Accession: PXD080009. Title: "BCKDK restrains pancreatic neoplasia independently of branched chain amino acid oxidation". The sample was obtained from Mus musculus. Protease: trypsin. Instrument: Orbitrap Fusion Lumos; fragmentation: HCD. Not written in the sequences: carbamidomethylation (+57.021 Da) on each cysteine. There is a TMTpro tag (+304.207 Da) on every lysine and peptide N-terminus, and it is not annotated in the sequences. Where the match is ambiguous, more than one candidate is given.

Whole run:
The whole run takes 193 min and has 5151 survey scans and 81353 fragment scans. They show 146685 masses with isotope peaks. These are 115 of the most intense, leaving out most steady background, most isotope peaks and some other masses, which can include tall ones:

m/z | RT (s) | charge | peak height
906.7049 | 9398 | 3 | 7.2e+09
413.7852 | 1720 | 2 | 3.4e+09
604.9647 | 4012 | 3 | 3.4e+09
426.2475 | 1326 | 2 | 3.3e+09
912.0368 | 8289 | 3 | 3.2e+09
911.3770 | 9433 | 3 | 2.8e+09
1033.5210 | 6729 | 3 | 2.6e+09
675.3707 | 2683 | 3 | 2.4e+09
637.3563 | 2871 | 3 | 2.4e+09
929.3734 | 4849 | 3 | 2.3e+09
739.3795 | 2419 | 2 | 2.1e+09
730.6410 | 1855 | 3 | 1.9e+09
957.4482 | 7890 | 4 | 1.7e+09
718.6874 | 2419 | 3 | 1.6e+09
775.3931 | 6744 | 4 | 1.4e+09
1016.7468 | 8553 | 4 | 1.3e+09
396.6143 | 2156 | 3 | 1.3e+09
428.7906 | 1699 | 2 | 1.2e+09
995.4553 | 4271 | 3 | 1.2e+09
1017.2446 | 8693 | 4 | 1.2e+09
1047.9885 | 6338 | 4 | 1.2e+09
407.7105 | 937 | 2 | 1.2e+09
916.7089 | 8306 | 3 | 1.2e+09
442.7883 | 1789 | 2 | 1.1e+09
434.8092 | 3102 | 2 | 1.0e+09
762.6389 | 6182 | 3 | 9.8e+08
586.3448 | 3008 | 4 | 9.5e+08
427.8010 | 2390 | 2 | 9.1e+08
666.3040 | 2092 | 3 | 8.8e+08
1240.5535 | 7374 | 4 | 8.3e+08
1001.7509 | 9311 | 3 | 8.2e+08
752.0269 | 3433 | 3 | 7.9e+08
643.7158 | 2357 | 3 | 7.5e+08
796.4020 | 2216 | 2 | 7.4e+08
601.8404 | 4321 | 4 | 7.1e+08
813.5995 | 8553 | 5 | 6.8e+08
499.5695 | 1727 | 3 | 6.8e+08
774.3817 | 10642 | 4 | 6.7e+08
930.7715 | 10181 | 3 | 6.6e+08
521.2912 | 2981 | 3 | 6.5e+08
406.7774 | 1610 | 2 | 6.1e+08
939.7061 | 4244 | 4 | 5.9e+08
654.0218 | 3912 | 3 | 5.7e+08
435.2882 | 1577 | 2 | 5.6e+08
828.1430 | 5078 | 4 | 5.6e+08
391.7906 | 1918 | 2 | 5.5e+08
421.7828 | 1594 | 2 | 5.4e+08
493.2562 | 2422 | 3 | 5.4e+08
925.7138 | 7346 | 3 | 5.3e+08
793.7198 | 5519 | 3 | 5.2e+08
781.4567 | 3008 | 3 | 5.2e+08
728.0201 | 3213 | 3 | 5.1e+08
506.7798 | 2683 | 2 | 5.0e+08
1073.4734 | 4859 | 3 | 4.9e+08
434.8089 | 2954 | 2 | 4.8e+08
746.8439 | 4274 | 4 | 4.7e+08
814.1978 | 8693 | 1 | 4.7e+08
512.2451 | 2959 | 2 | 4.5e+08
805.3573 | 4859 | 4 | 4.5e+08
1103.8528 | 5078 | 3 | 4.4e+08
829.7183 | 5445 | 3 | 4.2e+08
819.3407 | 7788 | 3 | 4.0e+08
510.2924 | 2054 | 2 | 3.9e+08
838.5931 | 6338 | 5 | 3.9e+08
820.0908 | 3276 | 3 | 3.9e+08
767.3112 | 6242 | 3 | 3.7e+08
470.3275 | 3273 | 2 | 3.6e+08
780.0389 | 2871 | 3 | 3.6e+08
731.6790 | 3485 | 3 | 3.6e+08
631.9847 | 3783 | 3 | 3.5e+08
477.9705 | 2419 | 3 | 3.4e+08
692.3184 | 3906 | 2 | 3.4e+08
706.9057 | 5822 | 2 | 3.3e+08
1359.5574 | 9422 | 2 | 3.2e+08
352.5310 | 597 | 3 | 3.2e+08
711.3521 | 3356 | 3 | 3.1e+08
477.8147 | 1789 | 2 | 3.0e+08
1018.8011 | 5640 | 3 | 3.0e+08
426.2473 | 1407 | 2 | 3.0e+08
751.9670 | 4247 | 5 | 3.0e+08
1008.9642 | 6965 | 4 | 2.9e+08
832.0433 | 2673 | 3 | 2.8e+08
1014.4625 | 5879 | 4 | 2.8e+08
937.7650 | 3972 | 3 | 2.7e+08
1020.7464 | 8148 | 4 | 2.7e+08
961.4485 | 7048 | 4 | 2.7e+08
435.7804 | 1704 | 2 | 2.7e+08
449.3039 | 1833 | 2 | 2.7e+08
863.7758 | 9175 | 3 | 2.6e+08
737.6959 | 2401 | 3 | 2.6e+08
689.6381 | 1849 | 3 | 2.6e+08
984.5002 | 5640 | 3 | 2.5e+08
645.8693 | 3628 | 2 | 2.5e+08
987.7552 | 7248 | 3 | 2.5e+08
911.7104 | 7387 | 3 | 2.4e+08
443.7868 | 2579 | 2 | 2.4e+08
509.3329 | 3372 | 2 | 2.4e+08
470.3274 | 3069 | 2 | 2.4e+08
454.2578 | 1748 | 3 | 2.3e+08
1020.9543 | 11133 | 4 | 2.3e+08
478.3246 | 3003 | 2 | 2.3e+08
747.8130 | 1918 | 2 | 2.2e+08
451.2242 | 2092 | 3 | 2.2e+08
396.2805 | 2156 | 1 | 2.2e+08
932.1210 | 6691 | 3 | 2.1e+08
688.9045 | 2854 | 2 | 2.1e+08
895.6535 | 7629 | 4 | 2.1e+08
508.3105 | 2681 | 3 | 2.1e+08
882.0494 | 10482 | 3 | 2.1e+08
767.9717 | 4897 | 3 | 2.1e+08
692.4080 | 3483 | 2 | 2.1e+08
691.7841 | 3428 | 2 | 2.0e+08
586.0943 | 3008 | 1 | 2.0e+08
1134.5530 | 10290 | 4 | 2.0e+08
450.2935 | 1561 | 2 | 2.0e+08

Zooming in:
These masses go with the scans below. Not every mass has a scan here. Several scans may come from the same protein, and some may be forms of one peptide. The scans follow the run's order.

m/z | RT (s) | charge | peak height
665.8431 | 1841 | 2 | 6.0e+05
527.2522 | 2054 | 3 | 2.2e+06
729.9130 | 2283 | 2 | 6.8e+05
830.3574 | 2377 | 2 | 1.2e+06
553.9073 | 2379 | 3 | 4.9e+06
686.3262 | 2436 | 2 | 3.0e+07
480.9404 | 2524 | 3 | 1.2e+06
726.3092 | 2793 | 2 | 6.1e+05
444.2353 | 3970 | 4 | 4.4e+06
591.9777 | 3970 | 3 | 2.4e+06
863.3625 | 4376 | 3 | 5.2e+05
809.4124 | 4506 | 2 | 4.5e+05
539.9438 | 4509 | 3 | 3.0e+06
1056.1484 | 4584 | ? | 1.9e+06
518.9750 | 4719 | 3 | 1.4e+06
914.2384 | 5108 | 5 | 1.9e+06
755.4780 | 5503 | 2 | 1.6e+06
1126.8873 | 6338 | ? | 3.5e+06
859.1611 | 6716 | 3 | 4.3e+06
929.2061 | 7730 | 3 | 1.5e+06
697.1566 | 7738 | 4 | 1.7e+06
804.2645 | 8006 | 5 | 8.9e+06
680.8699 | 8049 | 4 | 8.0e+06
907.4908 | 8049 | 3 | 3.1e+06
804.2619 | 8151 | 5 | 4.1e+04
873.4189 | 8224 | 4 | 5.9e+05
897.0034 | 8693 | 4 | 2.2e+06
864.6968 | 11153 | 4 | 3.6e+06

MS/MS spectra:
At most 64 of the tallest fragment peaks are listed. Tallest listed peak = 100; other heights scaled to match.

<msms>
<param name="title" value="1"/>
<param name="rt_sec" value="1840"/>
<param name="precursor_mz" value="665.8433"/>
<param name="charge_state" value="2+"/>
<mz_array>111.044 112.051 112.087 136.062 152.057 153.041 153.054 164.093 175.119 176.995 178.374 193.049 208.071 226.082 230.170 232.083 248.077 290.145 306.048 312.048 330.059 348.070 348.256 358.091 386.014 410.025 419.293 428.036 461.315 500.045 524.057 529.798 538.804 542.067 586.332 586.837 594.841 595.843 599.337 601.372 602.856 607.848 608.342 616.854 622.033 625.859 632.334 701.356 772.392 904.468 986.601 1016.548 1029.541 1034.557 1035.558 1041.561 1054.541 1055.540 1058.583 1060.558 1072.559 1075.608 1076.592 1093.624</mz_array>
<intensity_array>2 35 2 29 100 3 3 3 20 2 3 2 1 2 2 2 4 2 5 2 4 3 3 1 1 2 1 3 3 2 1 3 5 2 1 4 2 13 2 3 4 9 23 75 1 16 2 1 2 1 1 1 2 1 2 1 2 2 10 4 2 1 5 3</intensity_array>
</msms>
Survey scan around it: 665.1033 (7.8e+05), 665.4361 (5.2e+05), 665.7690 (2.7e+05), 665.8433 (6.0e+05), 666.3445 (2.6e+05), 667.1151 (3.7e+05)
Labelled peaks:
175.12: y1
290.15: y2
632.33: y5
461.32: b1
701.36: y6-98
772.39: y7-98
601.37: b3-98
1058.58: b7-98
529.80: b7-98(2+)
616.85: p-98(2+)
112.09: immonium R-17
Top candidate: RAS(ph)TQLDR
Match confidence: 0.98
Protein: Protein phosphatase Slingshot homolog 1 (Ssh1, Q76I79)

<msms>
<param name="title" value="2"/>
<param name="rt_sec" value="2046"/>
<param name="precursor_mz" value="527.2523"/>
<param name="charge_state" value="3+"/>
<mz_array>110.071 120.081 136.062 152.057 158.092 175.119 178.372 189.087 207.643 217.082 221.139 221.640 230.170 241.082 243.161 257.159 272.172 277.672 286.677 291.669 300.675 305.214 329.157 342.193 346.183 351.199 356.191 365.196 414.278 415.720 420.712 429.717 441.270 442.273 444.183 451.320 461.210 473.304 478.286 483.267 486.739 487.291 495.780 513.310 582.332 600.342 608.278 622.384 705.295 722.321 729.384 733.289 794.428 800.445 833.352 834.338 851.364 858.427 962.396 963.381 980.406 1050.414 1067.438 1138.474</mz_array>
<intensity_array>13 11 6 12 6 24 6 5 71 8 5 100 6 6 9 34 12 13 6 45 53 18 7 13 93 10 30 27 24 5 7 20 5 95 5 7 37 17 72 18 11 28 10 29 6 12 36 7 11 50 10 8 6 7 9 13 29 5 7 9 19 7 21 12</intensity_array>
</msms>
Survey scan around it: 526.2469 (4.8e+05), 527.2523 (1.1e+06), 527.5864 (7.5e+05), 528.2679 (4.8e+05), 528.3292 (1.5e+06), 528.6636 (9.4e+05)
Labelled peaks:
175.12: y1
346.18: y3
461.21: y4
608.28: y5
722.32: y6
851.36: y7
980.41: y8
1067.44: y9
1138.47: y10
442.27: b1
221.64: b1(2+)
513.31: b2
257.16: b2(2+)
600.34: b3
300.68: b3(2+)
729.38: b4
365.20: b4(2+)
858.43: b5
429.72: b5(2+)
486.74: b6(2+)
158.09: y1-17
329.16: y3-17
444.18: y4-17
705.30: y6-17
833.35: y7-18
834.34: y7-17
962.40: y8-18
963.38: y8-17
1050.41: y9-17
582.33: b3-18
291.67: b3-18(2+)
356.19: b4-18(2+)
420.71: b5-18(2+)
414.28: a1
189.09: internal SE-28
217.08: internal SE
110.07: immonium H
120.08: immonium F
305.21: whole tag
Top candidate: HASEENFDGNR
Match confidence: 0.99
Protein: Carboxypeptidase B (Cpb1, B2RS76)

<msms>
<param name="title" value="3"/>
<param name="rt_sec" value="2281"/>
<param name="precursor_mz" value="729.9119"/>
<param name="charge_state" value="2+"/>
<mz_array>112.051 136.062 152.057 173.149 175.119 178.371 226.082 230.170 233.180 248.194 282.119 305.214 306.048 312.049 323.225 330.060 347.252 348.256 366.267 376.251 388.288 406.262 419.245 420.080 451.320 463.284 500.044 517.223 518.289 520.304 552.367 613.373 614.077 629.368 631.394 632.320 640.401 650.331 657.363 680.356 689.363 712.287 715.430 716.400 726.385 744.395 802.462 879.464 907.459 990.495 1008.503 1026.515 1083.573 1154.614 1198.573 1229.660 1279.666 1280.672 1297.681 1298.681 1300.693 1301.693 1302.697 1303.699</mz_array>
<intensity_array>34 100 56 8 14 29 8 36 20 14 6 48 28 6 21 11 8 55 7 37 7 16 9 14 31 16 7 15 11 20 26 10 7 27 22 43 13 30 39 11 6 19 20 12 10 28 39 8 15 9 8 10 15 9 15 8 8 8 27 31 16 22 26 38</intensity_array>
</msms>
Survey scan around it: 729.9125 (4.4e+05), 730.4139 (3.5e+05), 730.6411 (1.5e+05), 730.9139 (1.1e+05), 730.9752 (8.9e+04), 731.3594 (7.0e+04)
Labelled peaks:
451.32: y1
552.37: y2
715.43: y3
802.46: y4
1083.57: y7
376.25: b1
463.28: b2
520.30: b3
657.36: b4
744.40: b5
907.46: b6
1008.50: b7
726.39: b5-18
990.50: b7-18
348.26: a1
629.37: a4
716.40: a5
879.46: a6
282.12: internal SGH
305.21: whole tag
Top candidate: ASGHSYTK
Match confidence: 0.99
Protein: Carboxypeptidase B (Cpb1, B2RS76)

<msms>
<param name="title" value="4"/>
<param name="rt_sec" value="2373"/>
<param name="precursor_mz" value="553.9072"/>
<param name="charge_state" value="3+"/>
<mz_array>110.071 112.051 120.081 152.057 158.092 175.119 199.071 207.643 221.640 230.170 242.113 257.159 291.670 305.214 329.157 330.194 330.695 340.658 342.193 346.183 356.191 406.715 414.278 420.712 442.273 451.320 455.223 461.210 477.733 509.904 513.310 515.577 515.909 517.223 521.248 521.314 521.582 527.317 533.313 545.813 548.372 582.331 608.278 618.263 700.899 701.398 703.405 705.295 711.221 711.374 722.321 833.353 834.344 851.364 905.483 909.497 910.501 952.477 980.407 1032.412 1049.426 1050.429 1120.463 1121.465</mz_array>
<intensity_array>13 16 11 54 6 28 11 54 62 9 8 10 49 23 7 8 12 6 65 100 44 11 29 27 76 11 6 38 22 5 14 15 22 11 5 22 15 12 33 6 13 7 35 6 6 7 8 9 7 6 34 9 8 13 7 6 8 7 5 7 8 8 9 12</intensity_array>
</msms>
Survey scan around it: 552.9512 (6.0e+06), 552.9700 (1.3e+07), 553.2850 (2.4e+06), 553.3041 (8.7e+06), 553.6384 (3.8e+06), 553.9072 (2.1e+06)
Against scan 2, this peptide measures about 79.96 Da heavier. Shared peaks include that scan's b2(2+), y1, y3, y4, y5, y6, y7 and y8. Shifted by that mass, divided by the ion's charge: scan 2's b3(2+) to 340.66.
Labelled peaks:
175.12: y1
346.18: y3
461.21: y4
608.28: y5
722.32: y6
851.36: y7
980.41: y8
442.27: b1
221.64: b1(2+)
513.31: b2
257.16: b2(2+)
340.66: b3(2+)
158.09: y1-17
329.16: y3-17
705.30: y6-17
833.35: y7-18
834.34: y7-17
1049.43: y9-98
1120.46: y10-98
582.33: b3-98
291.67: b3-98(2+)
711.37: b4-98
356.19: b4-98(2+)
420.71: b5-98(2+)
477.73: b6-98(2+)
414.28: a1
521.25: p-98(3+)
110.07: immonium H
120.08: immonium F
305.21: whole tag
1050.43: y9-98 isotope
1121.47: y10-98 isotope
Top candidate: HAS(ph)EENFDGNR
Match confidence: 0.99
Protein: Carboxypeptidase B (Cpb1, B2RS76)

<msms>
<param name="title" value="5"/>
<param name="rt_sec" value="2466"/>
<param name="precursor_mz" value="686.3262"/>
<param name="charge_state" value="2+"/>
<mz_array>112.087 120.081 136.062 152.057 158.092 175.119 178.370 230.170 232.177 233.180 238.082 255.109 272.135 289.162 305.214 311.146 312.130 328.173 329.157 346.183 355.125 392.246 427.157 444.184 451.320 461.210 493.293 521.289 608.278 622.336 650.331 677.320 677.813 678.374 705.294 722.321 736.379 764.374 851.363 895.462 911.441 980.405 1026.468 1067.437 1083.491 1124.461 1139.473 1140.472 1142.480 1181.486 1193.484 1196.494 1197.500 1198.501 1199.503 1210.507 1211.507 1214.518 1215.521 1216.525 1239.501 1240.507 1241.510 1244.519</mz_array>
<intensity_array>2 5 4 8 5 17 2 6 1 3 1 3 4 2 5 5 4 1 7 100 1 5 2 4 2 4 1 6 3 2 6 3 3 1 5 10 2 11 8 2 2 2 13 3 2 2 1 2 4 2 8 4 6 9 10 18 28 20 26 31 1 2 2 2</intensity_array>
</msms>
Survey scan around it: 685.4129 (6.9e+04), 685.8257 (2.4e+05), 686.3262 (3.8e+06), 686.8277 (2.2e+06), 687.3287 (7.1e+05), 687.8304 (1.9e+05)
Against scan 2, the neutral mass is about 208.10 Da lighter. Recurring here: that scan's y1, y3, y4, y5, y6, y7 and y8. Shifted by that mass: scan 2's b3 to 392.25 (b1 here), b4 to 521.29 (b2 here), b5 to 650.33 (b3 here).
Labelled peaks:
175.12: y1
289.16: y2
346.18: y3
461.21: y4
608.28: y5
722.32: y6
851.36: y7
980.41: y8
392.25: b1
521.29: b2
650.33: b3
764.37: b4
911.44: b5
1026.47: b6
1083.49: b7
158.09: y1-17
272.14: y2-17
328.17: y3-18
329.16: y3-17
444.18: y4-17
705.29: y6-17
493.29: a2
622.34: a3
736.38: a4
677.32: p-18(2+)
677.81: p-17(2+)
112.09: immonium R-17
120.08: immonium F
305.21: whole tag
Top candidate: SEENFDGNR
Match confidence: 0.99
Protein: Carboxypeptidase B (Cpb1, B2RS76)

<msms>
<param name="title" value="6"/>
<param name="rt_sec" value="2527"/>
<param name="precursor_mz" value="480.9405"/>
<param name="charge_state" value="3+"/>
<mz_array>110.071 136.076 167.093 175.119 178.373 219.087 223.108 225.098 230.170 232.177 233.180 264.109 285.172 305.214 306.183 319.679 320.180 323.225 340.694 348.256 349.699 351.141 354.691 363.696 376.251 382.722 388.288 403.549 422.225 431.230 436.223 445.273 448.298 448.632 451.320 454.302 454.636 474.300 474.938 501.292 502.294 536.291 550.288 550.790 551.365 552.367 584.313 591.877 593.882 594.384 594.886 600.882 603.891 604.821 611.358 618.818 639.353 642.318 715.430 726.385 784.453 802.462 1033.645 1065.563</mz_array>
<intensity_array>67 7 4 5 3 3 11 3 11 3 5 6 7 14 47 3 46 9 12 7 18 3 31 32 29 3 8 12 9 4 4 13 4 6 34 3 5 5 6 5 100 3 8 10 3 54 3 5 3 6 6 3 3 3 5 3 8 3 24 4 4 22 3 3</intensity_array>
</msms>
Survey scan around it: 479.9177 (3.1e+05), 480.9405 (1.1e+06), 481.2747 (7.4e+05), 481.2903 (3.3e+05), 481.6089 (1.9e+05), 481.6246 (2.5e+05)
Against scan 3, the neutral mass is about 18.01 Da lighter. Recurring here: scan 3's b1, y1, y2, y3 and y4. Shifted by that mass: that scan's b2 to 445.27, b3 to 502.29, b4 to 639.35, b5 to 726.39, y7 to 1065.56.
Labelled peaks:
451.32: y1
552.37: y2
715.43: y3
802.46: y4
1065.56: y7
376.25: b1
445.27: b2
502.29: b3
639.35: b4
320.18: b4(2+)
726.39: b5
363.70: b5(2+)
784.45: y4-18
354.69: b5-18(2+)
436.22: b6-18(2+)
348.26: a1
474.30: a3
611.36: a4
474.94: p-18(3+)
225.10: internal HS
264.11: internal S(-h2o)GH
351.14: internal S(-h2o)GHS
110.07: immonium H
136.08: immonium Y
305.21: whole tag
Top candidate: AS(-h2o)GHSYTK
Match confidence: 0.90
Protein: Carboxypeptidase B (Cpb1, B2RS76)

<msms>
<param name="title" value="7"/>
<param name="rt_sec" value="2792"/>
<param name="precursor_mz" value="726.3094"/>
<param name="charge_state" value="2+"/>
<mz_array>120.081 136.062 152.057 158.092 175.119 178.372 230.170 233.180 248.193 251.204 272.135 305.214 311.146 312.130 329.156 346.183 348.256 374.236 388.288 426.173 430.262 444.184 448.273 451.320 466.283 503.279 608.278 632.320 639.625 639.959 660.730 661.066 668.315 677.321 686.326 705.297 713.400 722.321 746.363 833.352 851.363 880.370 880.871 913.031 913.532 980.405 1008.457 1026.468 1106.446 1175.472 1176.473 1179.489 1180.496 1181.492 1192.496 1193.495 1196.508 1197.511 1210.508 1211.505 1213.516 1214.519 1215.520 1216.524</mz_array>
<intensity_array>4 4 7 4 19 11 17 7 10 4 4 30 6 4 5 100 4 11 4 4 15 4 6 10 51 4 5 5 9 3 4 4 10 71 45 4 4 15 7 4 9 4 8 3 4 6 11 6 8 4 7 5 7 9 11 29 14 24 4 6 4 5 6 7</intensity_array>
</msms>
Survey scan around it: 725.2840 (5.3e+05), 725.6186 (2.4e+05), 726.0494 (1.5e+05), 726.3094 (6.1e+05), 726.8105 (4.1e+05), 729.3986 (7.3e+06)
Compared with scan 5, the neutral mass is about 79.97 Da heavier. Recurring here: that scan's y1, y3, y5, y6, y7 and y8.
Labelled peaks:
175.12: y1
346.18: y3
608.28: y5
722.32: y6
851.36: y7
980.41: y8
158.09: y1-17
272.14: y2-17
329.16: y3-17
444.18: y4-17
705.30: y6-17
833.35: y7-18
503.28: b2-98
632.32: b3-98
746.36: b4-98
1008.46: b6-98
677.32: p-98(2+)
120.08: immonium F
305.21: whole tag
Top candidate: S(ph)EENFDGNR
Match confidence: 0.99
Protein: Carboxypeptidase B (Cpb1, B2RS76)

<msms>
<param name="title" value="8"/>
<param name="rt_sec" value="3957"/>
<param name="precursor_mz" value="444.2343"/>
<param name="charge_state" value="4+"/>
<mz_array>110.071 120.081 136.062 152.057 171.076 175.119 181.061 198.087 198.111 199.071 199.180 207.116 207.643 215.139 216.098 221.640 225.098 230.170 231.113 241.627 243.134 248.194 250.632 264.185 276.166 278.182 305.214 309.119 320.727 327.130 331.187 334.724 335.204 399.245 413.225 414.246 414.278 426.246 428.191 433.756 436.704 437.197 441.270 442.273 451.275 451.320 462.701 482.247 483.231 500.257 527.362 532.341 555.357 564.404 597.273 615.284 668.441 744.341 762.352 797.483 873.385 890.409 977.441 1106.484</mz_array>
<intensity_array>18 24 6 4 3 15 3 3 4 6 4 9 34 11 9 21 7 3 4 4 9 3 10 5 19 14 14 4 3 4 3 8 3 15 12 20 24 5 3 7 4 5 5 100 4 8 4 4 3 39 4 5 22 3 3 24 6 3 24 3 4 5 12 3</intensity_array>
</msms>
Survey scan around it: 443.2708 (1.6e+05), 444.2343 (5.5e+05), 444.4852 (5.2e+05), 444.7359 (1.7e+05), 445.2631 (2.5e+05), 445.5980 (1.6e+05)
Labelled peaks:
175.12: y1
276.17: y2
413.23: y3
207.12: y3(2+)
500.26: y4
250.63: y4(2+)
615.28: y5
762.35: y6
890.41: y7
977.44: y8
1106.48: y9
442.27: b1
221.64: b1(2+)
555.36: b2
278.18: b2(2+)
668.44: b3
334.72: b3(2+)
797.48: b4
399.25: b4(2+)
198.11: y3-18(2+)
482.25: y4-18
483.23: y4-17
241.63: y4-18(2+)
597.27: y5-18
744.34: y6-18
873.39: y7-17
436.70: y7-18(2+)
437.20: y7-17(2+)
433.76: b5-18(2+)
414.28: a1
527.36: a2
198.09: internal SQ-18
215.14: internal LE-28
216.10: internal SQ
225.10: internal SH
243.13: internal LE
110.07: immonium H
120.08: immonium F
305.21: whole tag
Top candidate: HILESQFDSHTR
Match confidence: 0.99
Protein: Carboxypeptidase B (Cpb1, B2RS76)

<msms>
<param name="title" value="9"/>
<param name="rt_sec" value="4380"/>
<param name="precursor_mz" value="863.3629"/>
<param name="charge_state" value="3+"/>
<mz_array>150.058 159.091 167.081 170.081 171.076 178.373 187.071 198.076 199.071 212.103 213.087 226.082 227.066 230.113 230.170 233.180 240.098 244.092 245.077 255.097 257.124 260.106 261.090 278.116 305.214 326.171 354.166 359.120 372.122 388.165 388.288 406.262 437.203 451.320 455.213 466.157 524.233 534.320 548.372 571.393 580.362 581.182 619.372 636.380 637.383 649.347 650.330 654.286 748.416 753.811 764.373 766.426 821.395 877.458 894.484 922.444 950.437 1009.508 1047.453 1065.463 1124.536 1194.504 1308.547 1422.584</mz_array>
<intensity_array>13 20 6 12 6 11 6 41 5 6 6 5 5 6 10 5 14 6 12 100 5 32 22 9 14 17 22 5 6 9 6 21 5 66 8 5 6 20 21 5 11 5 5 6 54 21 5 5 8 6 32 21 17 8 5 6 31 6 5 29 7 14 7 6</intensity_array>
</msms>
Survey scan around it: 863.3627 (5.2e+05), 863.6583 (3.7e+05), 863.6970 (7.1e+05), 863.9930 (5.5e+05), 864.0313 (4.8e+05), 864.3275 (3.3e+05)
Labelled peaks:
150.06: y1
278.12: y2
406.26: b1
534.32: b2
649.35: b3
764.37: b4
821.40: b5
950.44: b6
1065.46: b7
1194.50: b8
1308.55: b9
1422.58: b10
260.11: y2-18
261.09: y2-17
388.17: y3-18
1047.45: b7-18
922.44: a6
359.12: internal QDD
159.09: immonium W
305.21: whole tag
Top candidate: TQDDGEDENNTWNGNSTQQM
Match confidence: 0.99
Protein: UBX domain-containing protein 4 (Ubxn4, Q8VCH8)

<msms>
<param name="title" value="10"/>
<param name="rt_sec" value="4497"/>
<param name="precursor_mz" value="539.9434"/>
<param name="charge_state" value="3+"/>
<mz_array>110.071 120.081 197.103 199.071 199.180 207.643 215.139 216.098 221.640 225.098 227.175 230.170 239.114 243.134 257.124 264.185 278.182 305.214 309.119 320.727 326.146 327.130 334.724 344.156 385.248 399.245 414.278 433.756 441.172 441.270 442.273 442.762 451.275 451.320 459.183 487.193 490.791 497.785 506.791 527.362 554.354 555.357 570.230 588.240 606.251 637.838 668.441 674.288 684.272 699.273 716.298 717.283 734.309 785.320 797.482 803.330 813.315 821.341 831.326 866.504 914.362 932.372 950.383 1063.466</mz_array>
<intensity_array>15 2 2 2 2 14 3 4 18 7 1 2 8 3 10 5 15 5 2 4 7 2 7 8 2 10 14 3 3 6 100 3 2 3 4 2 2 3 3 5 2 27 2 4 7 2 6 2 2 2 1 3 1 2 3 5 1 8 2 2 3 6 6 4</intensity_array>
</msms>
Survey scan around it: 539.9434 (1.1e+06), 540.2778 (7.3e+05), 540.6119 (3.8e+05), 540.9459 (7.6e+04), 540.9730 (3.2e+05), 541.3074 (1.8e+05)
Relative to scan 8, the neutral mass is about 156.10 Da lighter. The peaks in common include that scan's b1, b1(2+), b2, b2(2+), b3, b3(2+), b4 and b4(2+). Shifted by that mass: that scan's y3 to 257.12 (y2 here), y4 to 344.16 (y3 here), y5 to 459.18 (y4 here), y6 to 606.25 (y5 here), y7 to 734.31 (y6 here).
Labelled peaks:
257.12: y2
344.16: y3
459.18: y4
606.25: y5
734.31: y6
821.34: y7
950.38: y8
1063.47: y9
442.27: b1
221.64: b1(2+)
555.36: b2
278.18: b2(2+)
668.44: b3
334.72: b3(2+)
797.48: b4
399.25: b4(2+)
442.76: b5(2+)
506.79: b6(2+)
637.84: b8(2+)
239.11: y2-18
326.15: y3-18
441.17: y4-18
588.24: y5-18
716.30: y6-18
717.28: y6-17
803.33: y7-18
932.37: y8-18
866.50: b5-18
433.76: b5-18(2+)
497.79: b6-18(2+)
414.28: a1
527.36: a2
197.10: internal SH-28
199.18: internal IL-28
215.14: internal LE-28
216.10: internal SQ
225.10: internal SH
227.18: internal IL
243.13: internal LE
487.19: internal FDSH
110.07: immonium H
120.08: immonium F
305.21: whole tag
Top candidate: HILESQFDSHT
Match confidence: 0.99
Protein: Carboxypeptidase B (Cpb1, B2RS76)

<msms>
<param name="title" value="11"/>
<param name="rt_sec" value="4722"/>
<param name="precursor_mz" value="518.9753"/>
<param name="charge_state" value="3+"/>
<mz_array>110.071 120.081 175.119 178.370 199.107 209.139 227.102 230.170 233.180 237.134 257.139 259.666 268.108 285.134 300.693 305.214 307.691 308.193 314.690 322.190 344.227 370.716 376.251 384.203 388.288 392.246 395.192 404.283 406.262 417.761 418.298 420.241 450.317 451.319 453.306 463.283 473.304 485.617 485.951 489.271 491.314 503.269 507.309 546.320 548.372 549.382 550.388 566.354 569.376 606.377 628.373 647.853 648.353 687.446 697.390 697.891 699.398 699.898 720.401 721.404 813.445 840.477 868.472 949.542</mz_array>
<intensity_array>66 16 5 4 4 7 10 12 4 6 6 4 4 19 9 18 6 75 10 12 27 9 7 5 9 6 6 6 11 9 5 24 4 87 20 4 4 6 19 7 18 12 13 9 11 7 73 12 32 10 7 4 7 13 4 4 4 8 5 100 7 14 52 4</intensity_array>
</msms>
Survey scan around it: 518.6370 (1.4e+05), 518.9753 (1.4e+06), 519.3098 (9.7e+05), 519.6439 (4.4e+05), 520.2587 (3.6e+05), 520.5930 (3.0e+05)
Labelled peaks:
451.32: y1
550.39: y2
687.45: y3
344.23: y3(2+)
417.76: y4(2+)
949.54: y5
406.26: b1
507.31: b2
606.38: b3
721.40: b4
868.47: b5
503.27: b6(2+)
840.48: a5
209.14: internal HV-28
237.13: internal HV
257.14: internal FH-28
285.13: internal FH
384.20: internal FHV
110.07: immonium H
120.08: immonium F
305.21: whole tag
Top candidate: TTVDFHVK
Match confidence: 0.99
Protein: Carboxypeptidase B (Cpb1, B2RS76)

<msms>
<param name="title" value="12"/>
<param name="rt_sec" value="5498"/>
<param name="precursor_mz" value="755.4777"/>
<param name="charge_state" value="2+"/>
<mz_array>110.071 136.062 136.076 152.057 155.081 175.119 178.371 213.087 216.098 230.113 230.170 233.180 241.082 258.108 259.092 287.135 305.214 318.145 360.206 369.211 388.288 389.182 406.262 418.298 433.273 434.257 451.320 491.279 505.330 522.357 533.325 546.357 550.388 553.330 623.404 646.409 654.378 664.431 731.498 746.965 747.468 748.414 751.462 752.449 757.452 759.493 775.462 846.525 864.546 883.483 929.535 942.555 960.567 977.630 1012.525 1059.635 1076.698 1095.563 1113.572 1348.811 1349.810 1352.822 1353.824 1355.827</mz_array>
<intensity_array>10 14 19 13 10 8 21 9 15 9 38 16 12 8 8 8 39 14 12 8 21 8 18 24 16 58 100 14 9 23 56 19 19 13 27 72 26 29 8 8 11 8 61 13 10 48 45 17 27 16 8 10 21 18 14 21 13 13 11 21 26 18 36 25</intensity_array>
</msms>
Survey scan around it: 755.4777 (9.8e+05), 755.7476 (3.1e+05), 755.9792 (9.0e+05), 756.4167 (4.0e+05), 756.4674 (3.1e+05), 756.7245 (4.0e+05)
Labelled peaks:
451.32: y1
550.39: y2
664.43: y3
751.46: y4
864.55: y5
977.63: y6
1076.70: y7
434.26: b1
533.33: b2
646.41: b3
759.49: b4
846.53: b5
960.57: b6
1059.64: b7
942.56: b6-18
406.26: a1
505.33: a2
731.50: a4
746.97: p-17(2+)
305.21: whole tag
747.47: p-17(2+) isotope
Top candidate: EVLISNVK
Match confidence: 0.99
Protein: Carboxypeptidase B (Cpb1, B2RS76)

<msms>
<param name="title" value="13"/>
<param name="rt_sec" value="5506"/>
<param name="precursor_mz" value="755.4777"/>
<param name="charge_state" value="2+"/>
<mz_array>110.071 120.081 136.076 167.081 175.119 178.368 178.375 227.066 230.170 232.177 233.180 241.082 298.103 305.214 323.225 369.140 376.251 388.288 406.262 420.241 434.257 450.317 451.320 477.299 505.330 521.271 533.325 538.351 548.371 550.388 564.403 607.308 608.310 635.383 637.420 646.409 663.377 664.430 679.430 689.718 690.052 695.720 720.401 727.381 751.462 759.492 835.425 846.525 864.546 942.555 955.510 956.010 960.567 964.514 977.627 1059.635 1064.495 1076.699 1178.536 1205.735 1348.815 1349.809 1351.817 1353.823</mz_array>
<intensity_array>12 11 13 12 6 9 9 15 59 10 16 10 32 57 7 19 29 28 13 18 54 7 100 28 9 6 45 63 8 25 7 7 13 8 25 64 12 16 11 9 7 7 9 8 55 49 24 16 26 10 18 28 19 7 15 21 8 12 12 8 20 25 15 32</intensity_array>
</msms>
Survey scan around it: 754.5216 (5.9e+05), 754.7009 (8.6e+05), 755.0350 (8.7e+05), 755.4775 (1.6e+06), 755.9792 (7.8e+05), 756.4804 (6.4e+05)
Same precursor as scan 12 and at about the same time. The peaks in common include that scan's b7, y1, y2, y3, y4, y5, y6 and y7.
Labelled peaks:
451.32: y1
550.39: y2
664.43: y3
751.46: y4
864.55: y5
977.63: y6
1076.70: y7
434.26: b1
533.33: b2
646.41: b3
759.49: b4
846.53: b5
960.57: b6
1059.64: b7
942.56: b6-18
406.26: a1
505.33: a2
305.21: whole tag
Top candidate: EVLISNVK
Match confidence: 0.99
Protein: Carboxypeptidase B (Cpb1, B2RS76)

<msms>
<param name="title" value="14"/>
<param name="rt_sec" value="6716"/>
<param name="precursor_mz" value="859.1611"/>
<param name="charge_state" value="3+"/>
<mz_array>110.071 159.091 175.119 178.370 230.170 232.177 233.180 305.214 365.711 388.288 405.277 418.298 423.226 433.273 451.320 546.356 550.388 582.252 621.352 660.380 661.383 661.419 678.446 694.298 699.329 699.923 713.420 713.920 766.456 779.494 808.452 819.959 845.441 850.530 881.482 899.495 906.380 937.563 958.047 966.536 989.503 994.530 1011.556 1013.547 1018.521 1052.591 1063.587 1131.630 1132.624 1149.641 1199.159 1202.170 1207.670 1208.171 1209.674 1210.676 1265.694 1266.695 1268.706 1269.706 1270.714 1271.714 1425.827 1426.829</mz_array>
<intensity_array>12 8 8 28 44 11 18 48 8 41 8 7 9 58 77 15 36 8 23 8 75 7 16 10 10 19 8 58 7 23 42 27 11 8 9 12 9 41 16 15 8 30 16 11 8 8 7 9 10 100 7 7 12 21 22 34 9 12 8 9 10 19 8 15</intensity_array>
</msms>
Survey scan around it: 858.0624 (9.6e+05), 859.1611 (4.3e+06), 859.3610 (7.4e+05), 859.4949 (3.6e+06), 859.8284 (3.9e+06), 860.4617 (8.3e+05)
Labelled peaks:
451.32: y1
550.39: y2
678.45: y3
779.49: y4
850.53: y5
937.56: y6
1052.59: y7
1149.64: y8
958.05: y11(2+)
433.27: b1
546.36: b2
661.38: b3
808.45: b4
994.53: b5
1426.83: b6
713.92: b6(2+)
819.96: b8(2+)
1013.55: b12(2+)
661.42: y3-17
1131.63: y8-18
1132.62: y8-17
1063.59: y13-17(2+)
405.28: a1
966.54: a5
766.46: internal FWK
881.48: internal DFWK
159.09: immonium W
305.21: whole tag
Top candidate: QIDFWKPDSATQVK
Match confidence: 0.99
Protein: Carboxypeptidase B (Cpb1, B2RS76)

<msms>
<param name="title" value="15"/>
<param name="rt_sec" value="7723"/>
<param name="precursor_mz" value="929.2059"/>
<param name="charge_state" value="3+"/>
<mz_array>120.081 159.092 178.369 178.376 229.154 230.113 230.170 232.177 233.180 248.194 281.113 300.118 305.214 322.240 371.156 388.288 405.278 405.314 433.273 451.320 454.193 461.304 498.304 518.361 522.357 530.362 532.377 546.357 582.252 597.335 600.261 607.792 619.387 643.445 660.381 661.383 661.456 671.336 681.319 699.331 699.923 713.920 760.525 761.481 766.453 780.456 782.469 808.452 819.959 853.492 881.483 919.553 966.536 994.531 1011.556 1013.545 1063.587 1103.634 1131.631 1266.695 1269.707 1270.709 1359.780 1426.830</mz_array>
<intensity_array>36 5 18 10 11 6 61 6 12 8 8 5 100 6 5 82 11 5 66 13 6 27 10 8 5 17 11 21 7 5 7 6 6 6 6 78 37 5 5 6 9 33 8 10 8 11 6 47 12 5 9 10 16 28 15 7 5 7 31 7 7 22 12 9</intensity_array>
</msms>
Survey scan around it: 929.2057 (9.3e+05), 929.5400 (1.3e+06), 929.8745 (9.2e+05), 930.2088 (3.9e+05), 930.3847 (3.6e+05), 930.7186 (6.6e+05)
Against scan 14, this peptide measures about 210.13 Da heavier. Shared peaks include that scan's b2, b3, b4, b5, b6, b6(2+), b8(2+) and b12(2+). Moved by the same mass: scan 14's y1 to 661.46 (y3 here), y2 to 760.53 (y4 here), y8 to 1359.78 (y10 here).
Labelled peaks:
229.15: y2
661.46: y3
760.53: y4
1359.78: y10
433.27: b1
546.36: b2
661.38: b3
808.45: b4
994.53: b5
1426.83: b6
713.92: b6(2+)
819.96: b8(2+)
1013.55: b12(2+)
643.45: y3-18
1270.71: b14-17(2+)
405.28: a1
518.36: a2
780.46: a4
966.54: a5
230.11: internal TQ
300.12: internal PDS
371.16: internal PDSA
530.36: internal KP
532.38: internal VK
600.26: internal PDSATQ
619.39: internal WK
761.48: internal TQVK
766.45: internal FWK
881.48: internal DFWK
120.08: immonium F
159.09: immonium W
305.21: whole tag
Top candidate: QIDFWKPDSATQVKPL
Match confidence: 0.99
Protein: Carboxypeptidase B (Cpb1, B2RS76)

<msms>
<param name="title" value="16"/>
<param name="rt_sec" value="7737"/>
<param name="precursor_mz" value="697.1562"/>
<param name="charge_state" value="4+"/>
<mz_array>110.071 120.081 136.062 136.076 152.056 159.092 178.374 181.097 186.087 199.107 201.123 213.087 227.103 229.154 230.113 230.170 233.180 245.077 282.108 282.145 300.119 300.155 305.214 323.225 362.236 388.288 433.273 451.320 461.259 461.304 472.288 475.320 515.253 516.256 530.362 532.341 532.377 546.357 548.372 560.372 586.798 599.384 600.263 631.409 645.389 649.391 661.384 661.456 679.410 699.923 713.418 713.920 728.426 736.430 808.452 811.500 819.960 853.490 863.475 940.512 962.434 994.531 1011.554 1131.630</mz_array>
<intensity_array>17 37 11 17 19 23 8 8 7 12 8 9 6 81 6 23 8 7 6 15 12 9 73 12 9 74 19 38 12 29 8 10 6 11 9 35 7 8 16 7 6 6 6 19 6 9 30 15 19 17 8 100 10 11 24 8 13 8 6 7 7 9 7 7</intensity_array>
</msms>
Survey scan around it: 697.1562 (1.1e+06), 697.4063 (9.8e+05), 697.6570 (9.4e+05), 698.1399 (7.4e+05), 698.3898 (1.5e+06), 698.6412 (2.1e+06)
Same neutral mass as scan 15, at another charge and at about the same time. The peaks in common include scan 15's b2, b3, b4, b5, b6(2+), b8(2+), y2 and y3.
Labelled peaks:
229.15: y2
661.46: y3
433.27: b1
546.36: b2
661.38: b3
808.45: b4
994.53: b5
713.92: b6(2+)
819.96: b8(2+)
863.48: b9(2+)
940.51: b11-18(2+)
282.11: internal PDS-18
300.12: internal PDS
600.26: internal PDSATQ
645.39: internal KPD
120.08: immonium F
159.09: immonium W
305.21: whole tag
Top candidate: QIDFWKPDSATQVKPL
Match confidence: 0.99
Protein: Carboxypeptidase B (Cpb1, B2RS76)

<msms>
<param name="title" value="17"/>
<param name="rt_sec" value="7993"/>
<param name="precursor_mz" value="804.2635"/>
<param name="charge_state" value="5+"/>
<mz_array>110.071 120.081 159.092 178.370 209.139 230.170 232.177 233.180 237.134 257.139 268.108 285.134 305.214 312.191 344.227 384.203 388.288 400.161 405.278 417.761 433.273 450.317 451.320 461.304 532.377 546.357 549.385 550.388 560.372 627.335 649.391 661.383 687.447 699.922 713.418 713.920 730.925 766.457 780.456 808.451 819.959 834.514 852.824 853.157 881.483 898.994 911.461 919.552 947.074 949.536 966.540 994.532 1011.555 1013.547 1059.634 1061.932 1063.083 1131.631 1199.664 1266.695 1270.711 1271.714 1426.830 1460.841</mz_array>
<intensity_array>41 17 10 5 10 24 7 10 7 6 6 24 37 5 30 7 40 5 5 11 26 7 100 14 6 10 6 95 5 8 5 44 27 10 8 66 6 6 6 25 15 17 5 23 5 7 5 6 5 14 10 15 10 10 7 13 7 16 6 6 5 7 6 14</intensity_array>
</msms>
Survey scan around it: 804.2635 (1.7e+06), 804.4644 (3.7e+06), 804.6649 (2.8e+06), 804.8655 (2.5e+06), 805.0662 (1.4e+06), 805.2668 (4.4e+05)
Against scan 15, the neutral mass is about 1231.69 Da heavier. Shared peaks include that scan's b2, b3, b4, b5, b6, b6(2+), b8(2+) and b12(2+). Shifted by that mass: scan 15's y2 to 1460.84 (y10 here).
Labelled peaks:
451.32: y1
550.39: y2
687.45: y3
344.23: y3(2+)
834.51: y4
417.76: y4(2+)
949.54: y5
1460.84: y10
730.93: y10(2+)
947.07: y11(2+)
433.27: b1
546.36: b2
661.38: b3
808.45: b4
994.53: b5
1426.83: b6
713.92: b6(2+)
819.96: b8(2+)
898.99: b10(2+)
1013.55: b12(2+)
1063.08: b13(2+)
853.16: b14(3+)
1061.93: b20(3+)
532.38: y2-18
1270.71: b14-17(2+)
405.28: a1
780.46: a4
966.54: a5
209.14: internal HV-28
237.13: internal HV
257.14: internal FH-28
285.13: internal FH
312.19: internal PLT
384.20: internal FHV
400.16: internal DFH
627.34: internal PLTTVD
766.46: internal FWK
881.48: internal DFWK
110.07: immonium H
120.08: immonium F
159.09: immonium W
305.21: whole tag
Top candidate: QIDFWKPDSATQVKPLTTVDFHVK
Match confidence: 0.99
Protein: Carboxypeptidase B (Cpb1, B2RS76)

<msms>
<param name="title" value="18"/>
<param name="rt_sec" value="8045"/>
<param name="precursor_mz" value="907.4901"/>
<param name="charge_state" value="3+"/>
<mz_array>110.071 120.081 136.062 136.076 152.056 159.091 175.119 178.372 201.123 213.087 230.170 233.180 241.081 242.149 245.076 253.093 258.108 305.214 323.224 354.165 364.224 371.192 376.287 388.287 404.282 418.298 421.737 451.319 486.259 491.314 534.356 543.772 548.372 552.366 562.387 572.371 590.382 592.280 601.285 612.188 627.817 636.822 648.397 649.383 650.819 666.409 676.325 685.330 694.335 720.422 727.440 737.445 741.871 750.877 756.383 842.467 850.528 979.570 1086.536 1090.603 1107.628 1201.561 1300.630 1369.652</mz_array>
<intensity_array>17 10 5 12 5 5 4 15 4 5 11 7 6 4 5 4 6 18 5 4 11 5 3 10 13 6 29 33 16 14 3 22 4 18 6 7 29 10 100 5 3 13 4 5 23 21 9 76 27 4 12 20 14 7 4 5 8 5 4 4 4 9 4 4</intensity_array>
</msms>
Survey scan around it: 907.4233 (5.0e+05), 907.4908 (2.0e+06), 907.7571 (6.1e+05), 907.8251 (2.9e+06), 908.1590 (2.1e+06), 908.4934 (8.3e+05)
Labelled peaks:
451.32: y1
552.37: y2
666.41: y3
737.45: y4
850.53: y5
979.57: y6
1107.63: y7
404.28: b1
491.31: b2
590.38: b3
727.44: b4
364.22: b4(2+)
842.47: b5
421.74: b5(2+)
486.26: b6(2+)
1086.54: b7
543.77: b7(2+)
1201.56: b8
601.29: b8(2+)
1300.63: b9
650.82: b9(2+)
694.34: b10(2+)
750.88: b11(2+)
534.36: y2-18
648.40: y3-18
649.38: y3-17
720.42: y4-17
1090.60: y7-17
572.37: b3-18
592.28: b8-18(2+)
1369.65: b10-18
685.33: b10-18(2+)
741.87: b11-18(2+)
376.29: a1
562.39: a3
201.12: internal SL
242.15: internal IQ
245.08: internal DE
253.09: internal HD
258.11: internal QE
371.19: internal IQE
110.07: immonium H
305.21: whole tag
Top candidate: VSVHDEDDVSLIQELANTK
Match confidence: 0.99
Protein: Carboxypeptidase B (Cpb1, B2RS76)

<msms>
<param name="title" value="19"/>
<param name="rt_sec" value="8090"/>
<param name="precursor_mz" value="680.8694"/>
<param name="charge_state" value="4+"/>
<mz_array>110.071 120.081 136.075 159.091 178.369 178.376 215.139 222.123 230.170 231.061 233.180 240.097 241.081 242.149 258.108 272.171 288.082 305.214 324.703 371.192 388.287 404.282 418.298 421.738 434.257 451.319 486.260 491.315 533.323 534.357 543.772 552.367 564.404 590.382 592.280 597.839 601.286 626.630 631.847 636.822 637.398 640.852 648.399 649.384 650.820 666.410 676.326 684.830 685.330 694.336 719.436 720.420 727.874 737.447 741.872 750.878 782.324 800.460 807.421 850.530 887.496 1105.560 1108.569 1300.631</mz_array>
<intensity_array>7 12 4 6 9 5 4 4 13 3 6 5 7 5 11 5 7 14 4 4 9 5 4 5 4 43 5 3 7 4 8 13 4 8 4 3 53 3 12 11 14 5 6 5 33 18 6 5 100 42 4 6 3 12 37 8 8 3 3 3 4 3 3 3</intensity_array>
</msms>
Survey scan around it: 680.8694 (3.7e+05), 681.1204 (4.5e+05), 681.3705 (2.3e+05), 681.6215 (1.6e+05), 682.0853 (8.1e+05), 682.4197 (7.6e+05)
Same neutral mass as scan 18, at another charge. Shared peaks include scan 18's b9(2+), b10(2+), b11(2+), y1, y2, y3, y4 and y5.
Labelled peaks:
451.32: y1
552.37: y2
666.41: y3
737.45: y4
850.53: y5
404.28: b1
491.32: b2
590.38: b3
421.74: b5(2+)
486.26: b6(2+)
543.77: b7(2+)
601.29: b8(2+)
1300.63: b9
650.82: b9(2+)
694.34: b10(2+)
750.88: b11(2+)
807.42: b12(2+)
534.36: y2-18
648.40: y3-18
649.38: y3-17
324.70: y3-18(2+)
719.44: y4-18
720.42: y4-17
592.28: b8-18(2+)
685.33: b10-18(2+)
741.87: b11-18(2+)
231.06: internal DD
240.10: internal QE-18
242.15: internal IQ
258.11: internal QE
371.19: internal IQE
110.07: immonium H
305.21: whole tag
Top candidate: VSVHDEDDVSLIQELANTK
Match confidence: 0.99
Protein: Carboxypeptidase B (Cpb1, B2RS76)

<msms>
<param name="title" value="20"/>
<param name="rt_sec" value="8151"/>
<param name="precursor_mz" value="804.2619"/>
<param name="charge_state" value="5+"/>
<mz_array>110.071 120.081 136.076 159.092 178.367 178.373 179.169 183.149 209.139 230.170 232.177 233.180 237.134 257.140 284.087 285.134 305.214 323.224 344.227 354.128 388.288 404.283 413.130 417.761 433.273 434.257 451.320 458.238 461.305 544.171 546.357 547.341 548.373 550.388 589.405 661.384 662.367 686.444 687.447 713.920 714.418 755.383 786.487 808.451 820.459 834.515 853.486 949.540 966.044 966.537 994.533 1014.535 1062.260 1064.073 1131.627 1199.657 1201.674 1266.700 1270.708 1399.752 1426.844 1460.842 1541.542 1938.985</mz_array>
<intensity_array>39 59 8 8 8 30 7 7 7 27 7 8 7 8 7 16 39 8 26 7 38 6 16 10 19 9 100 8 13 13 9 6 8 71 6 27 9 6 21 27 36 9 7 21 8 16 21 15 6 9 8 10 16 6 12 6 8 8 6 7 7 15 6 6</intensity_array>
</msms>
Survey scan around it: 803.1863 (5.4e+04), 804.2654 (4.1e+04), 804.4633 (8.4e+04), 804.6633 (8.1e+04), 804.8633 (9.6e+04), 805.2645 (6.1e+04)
Same precursor as scan 17, but 3 min later. The peaks in common include that scan's y1, y2, y3, y3(2+), y4, y4(2+), y5 and y10.
Labelled peaks:
451.32: y1
550.39: y2
687.45: y3
344.23: y3(2+)
834.52: y4
417.76: y4(2+)
949.54: y5
1460.84: y10
433.27: b1
546.36: b2
661.38: b3
808.45: b4
994.53: b5
1426.84: b6
713.92: b6(2+)
1270.71: b14-17(2+)
966.54: a5
209.14: internal HV-28
237.13: internal HV
257.14: internal FH-28
285.13: internal FH
110.07: immonium H
120.08: immonium F
159.09: immonium W
305.21: whole tag
714.42: b6(2+) isotope
Top candidate: QIDFWKPDSATQVKPLTTVDFHVK
Match confidence: 0.99
Protein: Carboxypeptidase B (Cpb1, B2RS76)

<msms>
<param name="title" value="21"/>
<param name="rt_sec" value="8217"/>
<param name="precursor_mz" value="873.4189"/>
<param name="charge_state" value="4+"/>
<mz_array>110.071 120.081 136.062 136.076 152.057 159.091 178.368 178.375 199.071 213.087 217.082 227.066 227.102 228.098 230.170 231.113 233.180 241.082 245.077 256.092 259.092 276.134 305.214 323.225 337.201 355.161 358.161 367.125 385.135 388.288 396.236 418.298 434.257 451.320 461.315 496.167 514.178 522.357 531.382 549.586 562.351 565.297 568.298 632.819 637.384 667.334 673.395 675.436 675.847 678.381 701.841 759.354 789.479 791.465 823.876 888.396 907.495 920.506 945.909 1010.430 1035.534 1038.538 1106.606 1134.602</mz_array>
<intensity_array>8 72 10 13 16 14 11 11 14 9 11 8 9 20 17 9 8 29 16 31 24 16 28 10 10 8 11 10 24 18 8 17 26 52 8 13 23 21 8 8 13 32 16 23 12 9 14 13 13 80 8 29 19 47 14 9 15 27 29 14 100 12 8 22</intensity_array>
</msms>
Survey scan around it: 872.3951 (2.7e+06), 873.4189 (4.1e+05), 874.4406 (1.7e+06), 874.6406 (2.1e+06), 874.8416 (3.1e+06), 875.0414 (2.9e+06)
Labelled peaks:
451.32: y1
522.36: y2
637.38: y3
1038.54: y7
418.30: b1
562.35: b3
675.44: b4
789.48: b5
1134.60: y8-17
1106.61: b8-98
358.16: internal EDL
120.08: immonium F
305.21: whole tag
Top candidate: LGSLNFS(ph)TEDLSSEADTSTIADSQDAK
Match confidence: 0.65
Other candidates: LGSLNFST(ph)EDLSSEADTSTIADSQDAK - 0.15
Protein: Protein phosphatase Slingshot homolog 1 (Ssh1, Q76I79), if the peptide is right

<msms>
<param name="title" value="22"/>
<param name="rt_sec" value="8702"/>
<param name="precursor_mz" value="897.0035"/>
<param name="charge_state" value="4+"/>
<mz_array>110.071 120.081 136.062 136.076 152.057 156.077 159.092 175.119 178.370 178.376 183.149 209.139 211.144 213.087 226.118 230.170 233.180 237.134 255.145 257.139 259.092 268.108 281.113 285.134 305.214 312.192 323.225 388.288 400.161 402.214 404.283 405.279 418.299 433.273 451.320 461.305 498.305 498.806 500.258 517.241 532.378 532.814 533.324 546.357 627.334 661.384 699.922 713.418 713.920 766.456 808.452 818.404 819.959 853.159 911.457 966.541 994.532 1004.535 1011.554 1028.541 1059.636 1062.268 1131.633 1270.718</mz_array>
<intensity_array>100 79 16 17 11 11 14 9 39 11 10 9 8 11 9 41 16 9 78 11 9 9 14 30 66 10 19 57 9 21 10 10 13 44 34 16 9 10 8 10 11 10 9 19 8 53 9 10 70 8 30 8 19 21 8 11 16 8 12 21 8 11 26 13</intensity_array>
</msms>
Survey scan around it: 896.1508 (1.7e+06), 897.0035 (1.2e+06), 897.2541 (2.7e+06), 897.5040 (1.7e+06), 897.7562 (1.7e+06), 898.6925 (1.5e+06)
Against scan 20, the neutral mass is about 432.29 Da lighter. The peaks in common include that scan's b1, b2, b3, b4, b5 and b6(2+). Moved by the same mass: that scan's y5 to 517.24 (y4 here), y10 to 1028.54 (y9 here).
Labelled peaks:
255.15: y2
402.21: y3
517.24: y4
818.40: y7
1028.54: y9
433.27: b1
546.36: b2
661.38: b3
808.45: b4
994.53: b5
713.92: b6(2+)
819.96: b8(2+)
853.16: b14(3+)
237.13: y2-18
1004.54: b12-18(2+)
1270.72: b14-17(2+)
405.28: a1
966.54: a5
183.15: internal PL-28
211.14: internal PL
213.09: internal PD
257.14: internal FH-28
285.13: internal FH
312.19: internal PLT
400.16: internal DFH
532.38: internal VK
627.33: internal PLTTVD
766.46: internal FWK
110.07: immonium H
120.08: immonium F
159.09: immonium W
305.21: whole tag
Top candidate: QIDFWKPDSATQVKPLTTVDFHV
Match confidence: 0.99
Protein: Carboxypeptidase B (Cpb1, B2RS76)

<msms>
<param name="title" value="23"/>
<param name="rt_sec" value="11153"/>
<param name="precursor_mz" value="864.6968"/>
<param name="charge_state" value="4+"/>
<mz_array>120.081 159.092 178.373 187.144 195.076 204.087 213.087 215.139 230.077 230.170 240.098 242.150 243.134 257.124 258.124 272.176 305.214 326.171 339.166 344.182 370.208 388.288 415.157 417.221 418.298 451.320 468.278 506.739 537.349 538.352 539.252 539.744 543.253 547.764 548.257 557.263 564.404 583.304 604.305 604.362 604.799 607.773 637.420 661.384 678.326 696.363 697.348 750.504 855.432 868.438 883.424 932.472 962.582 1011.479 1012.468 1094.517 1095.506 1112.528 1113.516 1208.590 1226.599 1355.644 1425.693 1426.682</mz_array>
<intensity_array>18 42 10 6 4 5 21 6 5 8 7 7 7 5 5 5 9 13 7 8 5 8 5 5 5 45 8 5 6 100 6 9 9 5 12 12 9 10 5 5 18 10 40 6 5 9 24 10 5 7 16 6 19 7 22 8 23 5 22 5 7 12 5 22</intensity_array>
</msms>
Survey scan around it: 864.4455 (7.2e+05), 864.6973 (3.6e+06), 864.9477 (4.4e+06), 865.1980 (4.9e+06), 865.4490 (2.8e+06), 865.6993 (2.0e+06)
Labelled peaks:
451.32: y1
538.35: y2
637.42: y3
750.50: y4
962.58: y6
468.28: b1
696.36: b3
1011.48: b5
1112.53: b6
1425.69: b9
1094.52: b6-18
1095.51: b6-17
1208.59: b7-17
187.14: internal TI-28
213.09: internal PD
215.14: internal TI
230.08: internal ND
242.15: internal IQ
243.13: internal IE
257.12: internal QQ
258.12: internal AW
326.17: internal PDL
344.18: internal ETI
370.21: internal IQQ
415.16: internal ANDN
159.09: immonium W
305.21: whole tag
Top candidate: YNNWETIEAWIQQVANDNPDLVSK
Match confidence: 0.90
Protein: Carboxypeptidase B (Cpb1, B2RS76)

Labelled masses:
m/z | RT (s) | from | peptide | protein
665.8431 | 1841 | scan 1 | RAS(ph)TQLDR | Ssh1
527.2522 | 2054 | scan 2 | HASEENFDGNR | Cpb1
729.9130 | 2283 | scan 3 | ASGHSYTK | Cpb1
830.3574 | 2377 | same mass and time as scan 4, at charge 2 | HAS(ph)EENFDGNR | Cpb1
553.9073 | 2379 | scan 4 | HAS(ph)EENFDGNR | Cpb1
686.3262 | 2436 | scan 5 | SEENFDGNR | Cpb1
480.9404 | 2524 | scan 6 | AS(-h2o)GHSYTK | Cpb1
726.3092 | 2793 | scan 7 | S(ph)EENFDGNR | Cpb1
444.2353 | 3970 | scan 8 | HILESQFDSHTR | Cpb1
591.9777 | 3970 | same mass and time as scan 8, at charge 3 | HILESQFDSHTR | Cpb1
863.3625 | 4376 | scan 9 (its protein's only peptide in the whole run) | TQDDGEDENNTWNGNSTQQM | Ubxn4 (rests on one peptide)
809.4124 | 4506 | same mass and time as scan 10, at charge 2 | HILESQFDSHT | Cpb1
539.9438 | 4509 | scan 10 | HILESQFDSHT | Cpb1
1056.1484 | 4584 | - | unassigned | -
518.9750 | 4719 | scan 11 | TTVDFHVK | Cpb1
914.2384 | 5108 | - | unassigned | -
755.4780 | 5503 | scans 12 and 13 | EVLISNVK | Cpb1
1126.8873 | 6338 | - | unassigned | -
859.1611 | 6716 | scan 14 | QIDFWKPDSATQVK | Cpb1
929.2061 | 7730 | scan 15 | QIDFWKPDSATQVKPL | Cpb1
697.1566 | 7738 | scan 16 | QIDFWKPDSATQVKPL | Cpb1
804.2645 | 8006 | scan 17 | QIDFWKPDSATQVKPLTTVDFHVK | Cpb1
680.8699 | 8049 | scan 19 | VSVHDEDDVSLIQELANTK | Cpb1
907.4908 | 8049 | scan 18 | VSVHDEDDVSLIQELANTK | Cpb1
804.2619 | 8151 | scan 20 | QIDFWKPDSATQVKPLTTVDFHVK | Cpb1
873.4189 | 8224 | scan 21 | LGSLNFS(ph)TEDLSSEADTSTIADSQDAK (uncertain) | Ssh1, if the peptide is right
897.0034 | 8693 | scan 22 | QIDFWKPDSATQVKPLTTVDFHV | Cpb1
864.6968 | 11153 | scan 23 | YNNWETIEAWIQQVANDNPDLVSK | Cpb1

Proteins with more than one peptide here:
- Scans 2, 3, 4, 5, 6, 7, 8, 10, 11, 12, 13, 14, 15, 16, 17, 18, 19, 20, 22 and 23: 13 peptides of Carboxypeptidase B (Cpb1, B2RS76). These scans cover residues 14-24, 28-70 and 89-140 of its 415 residues.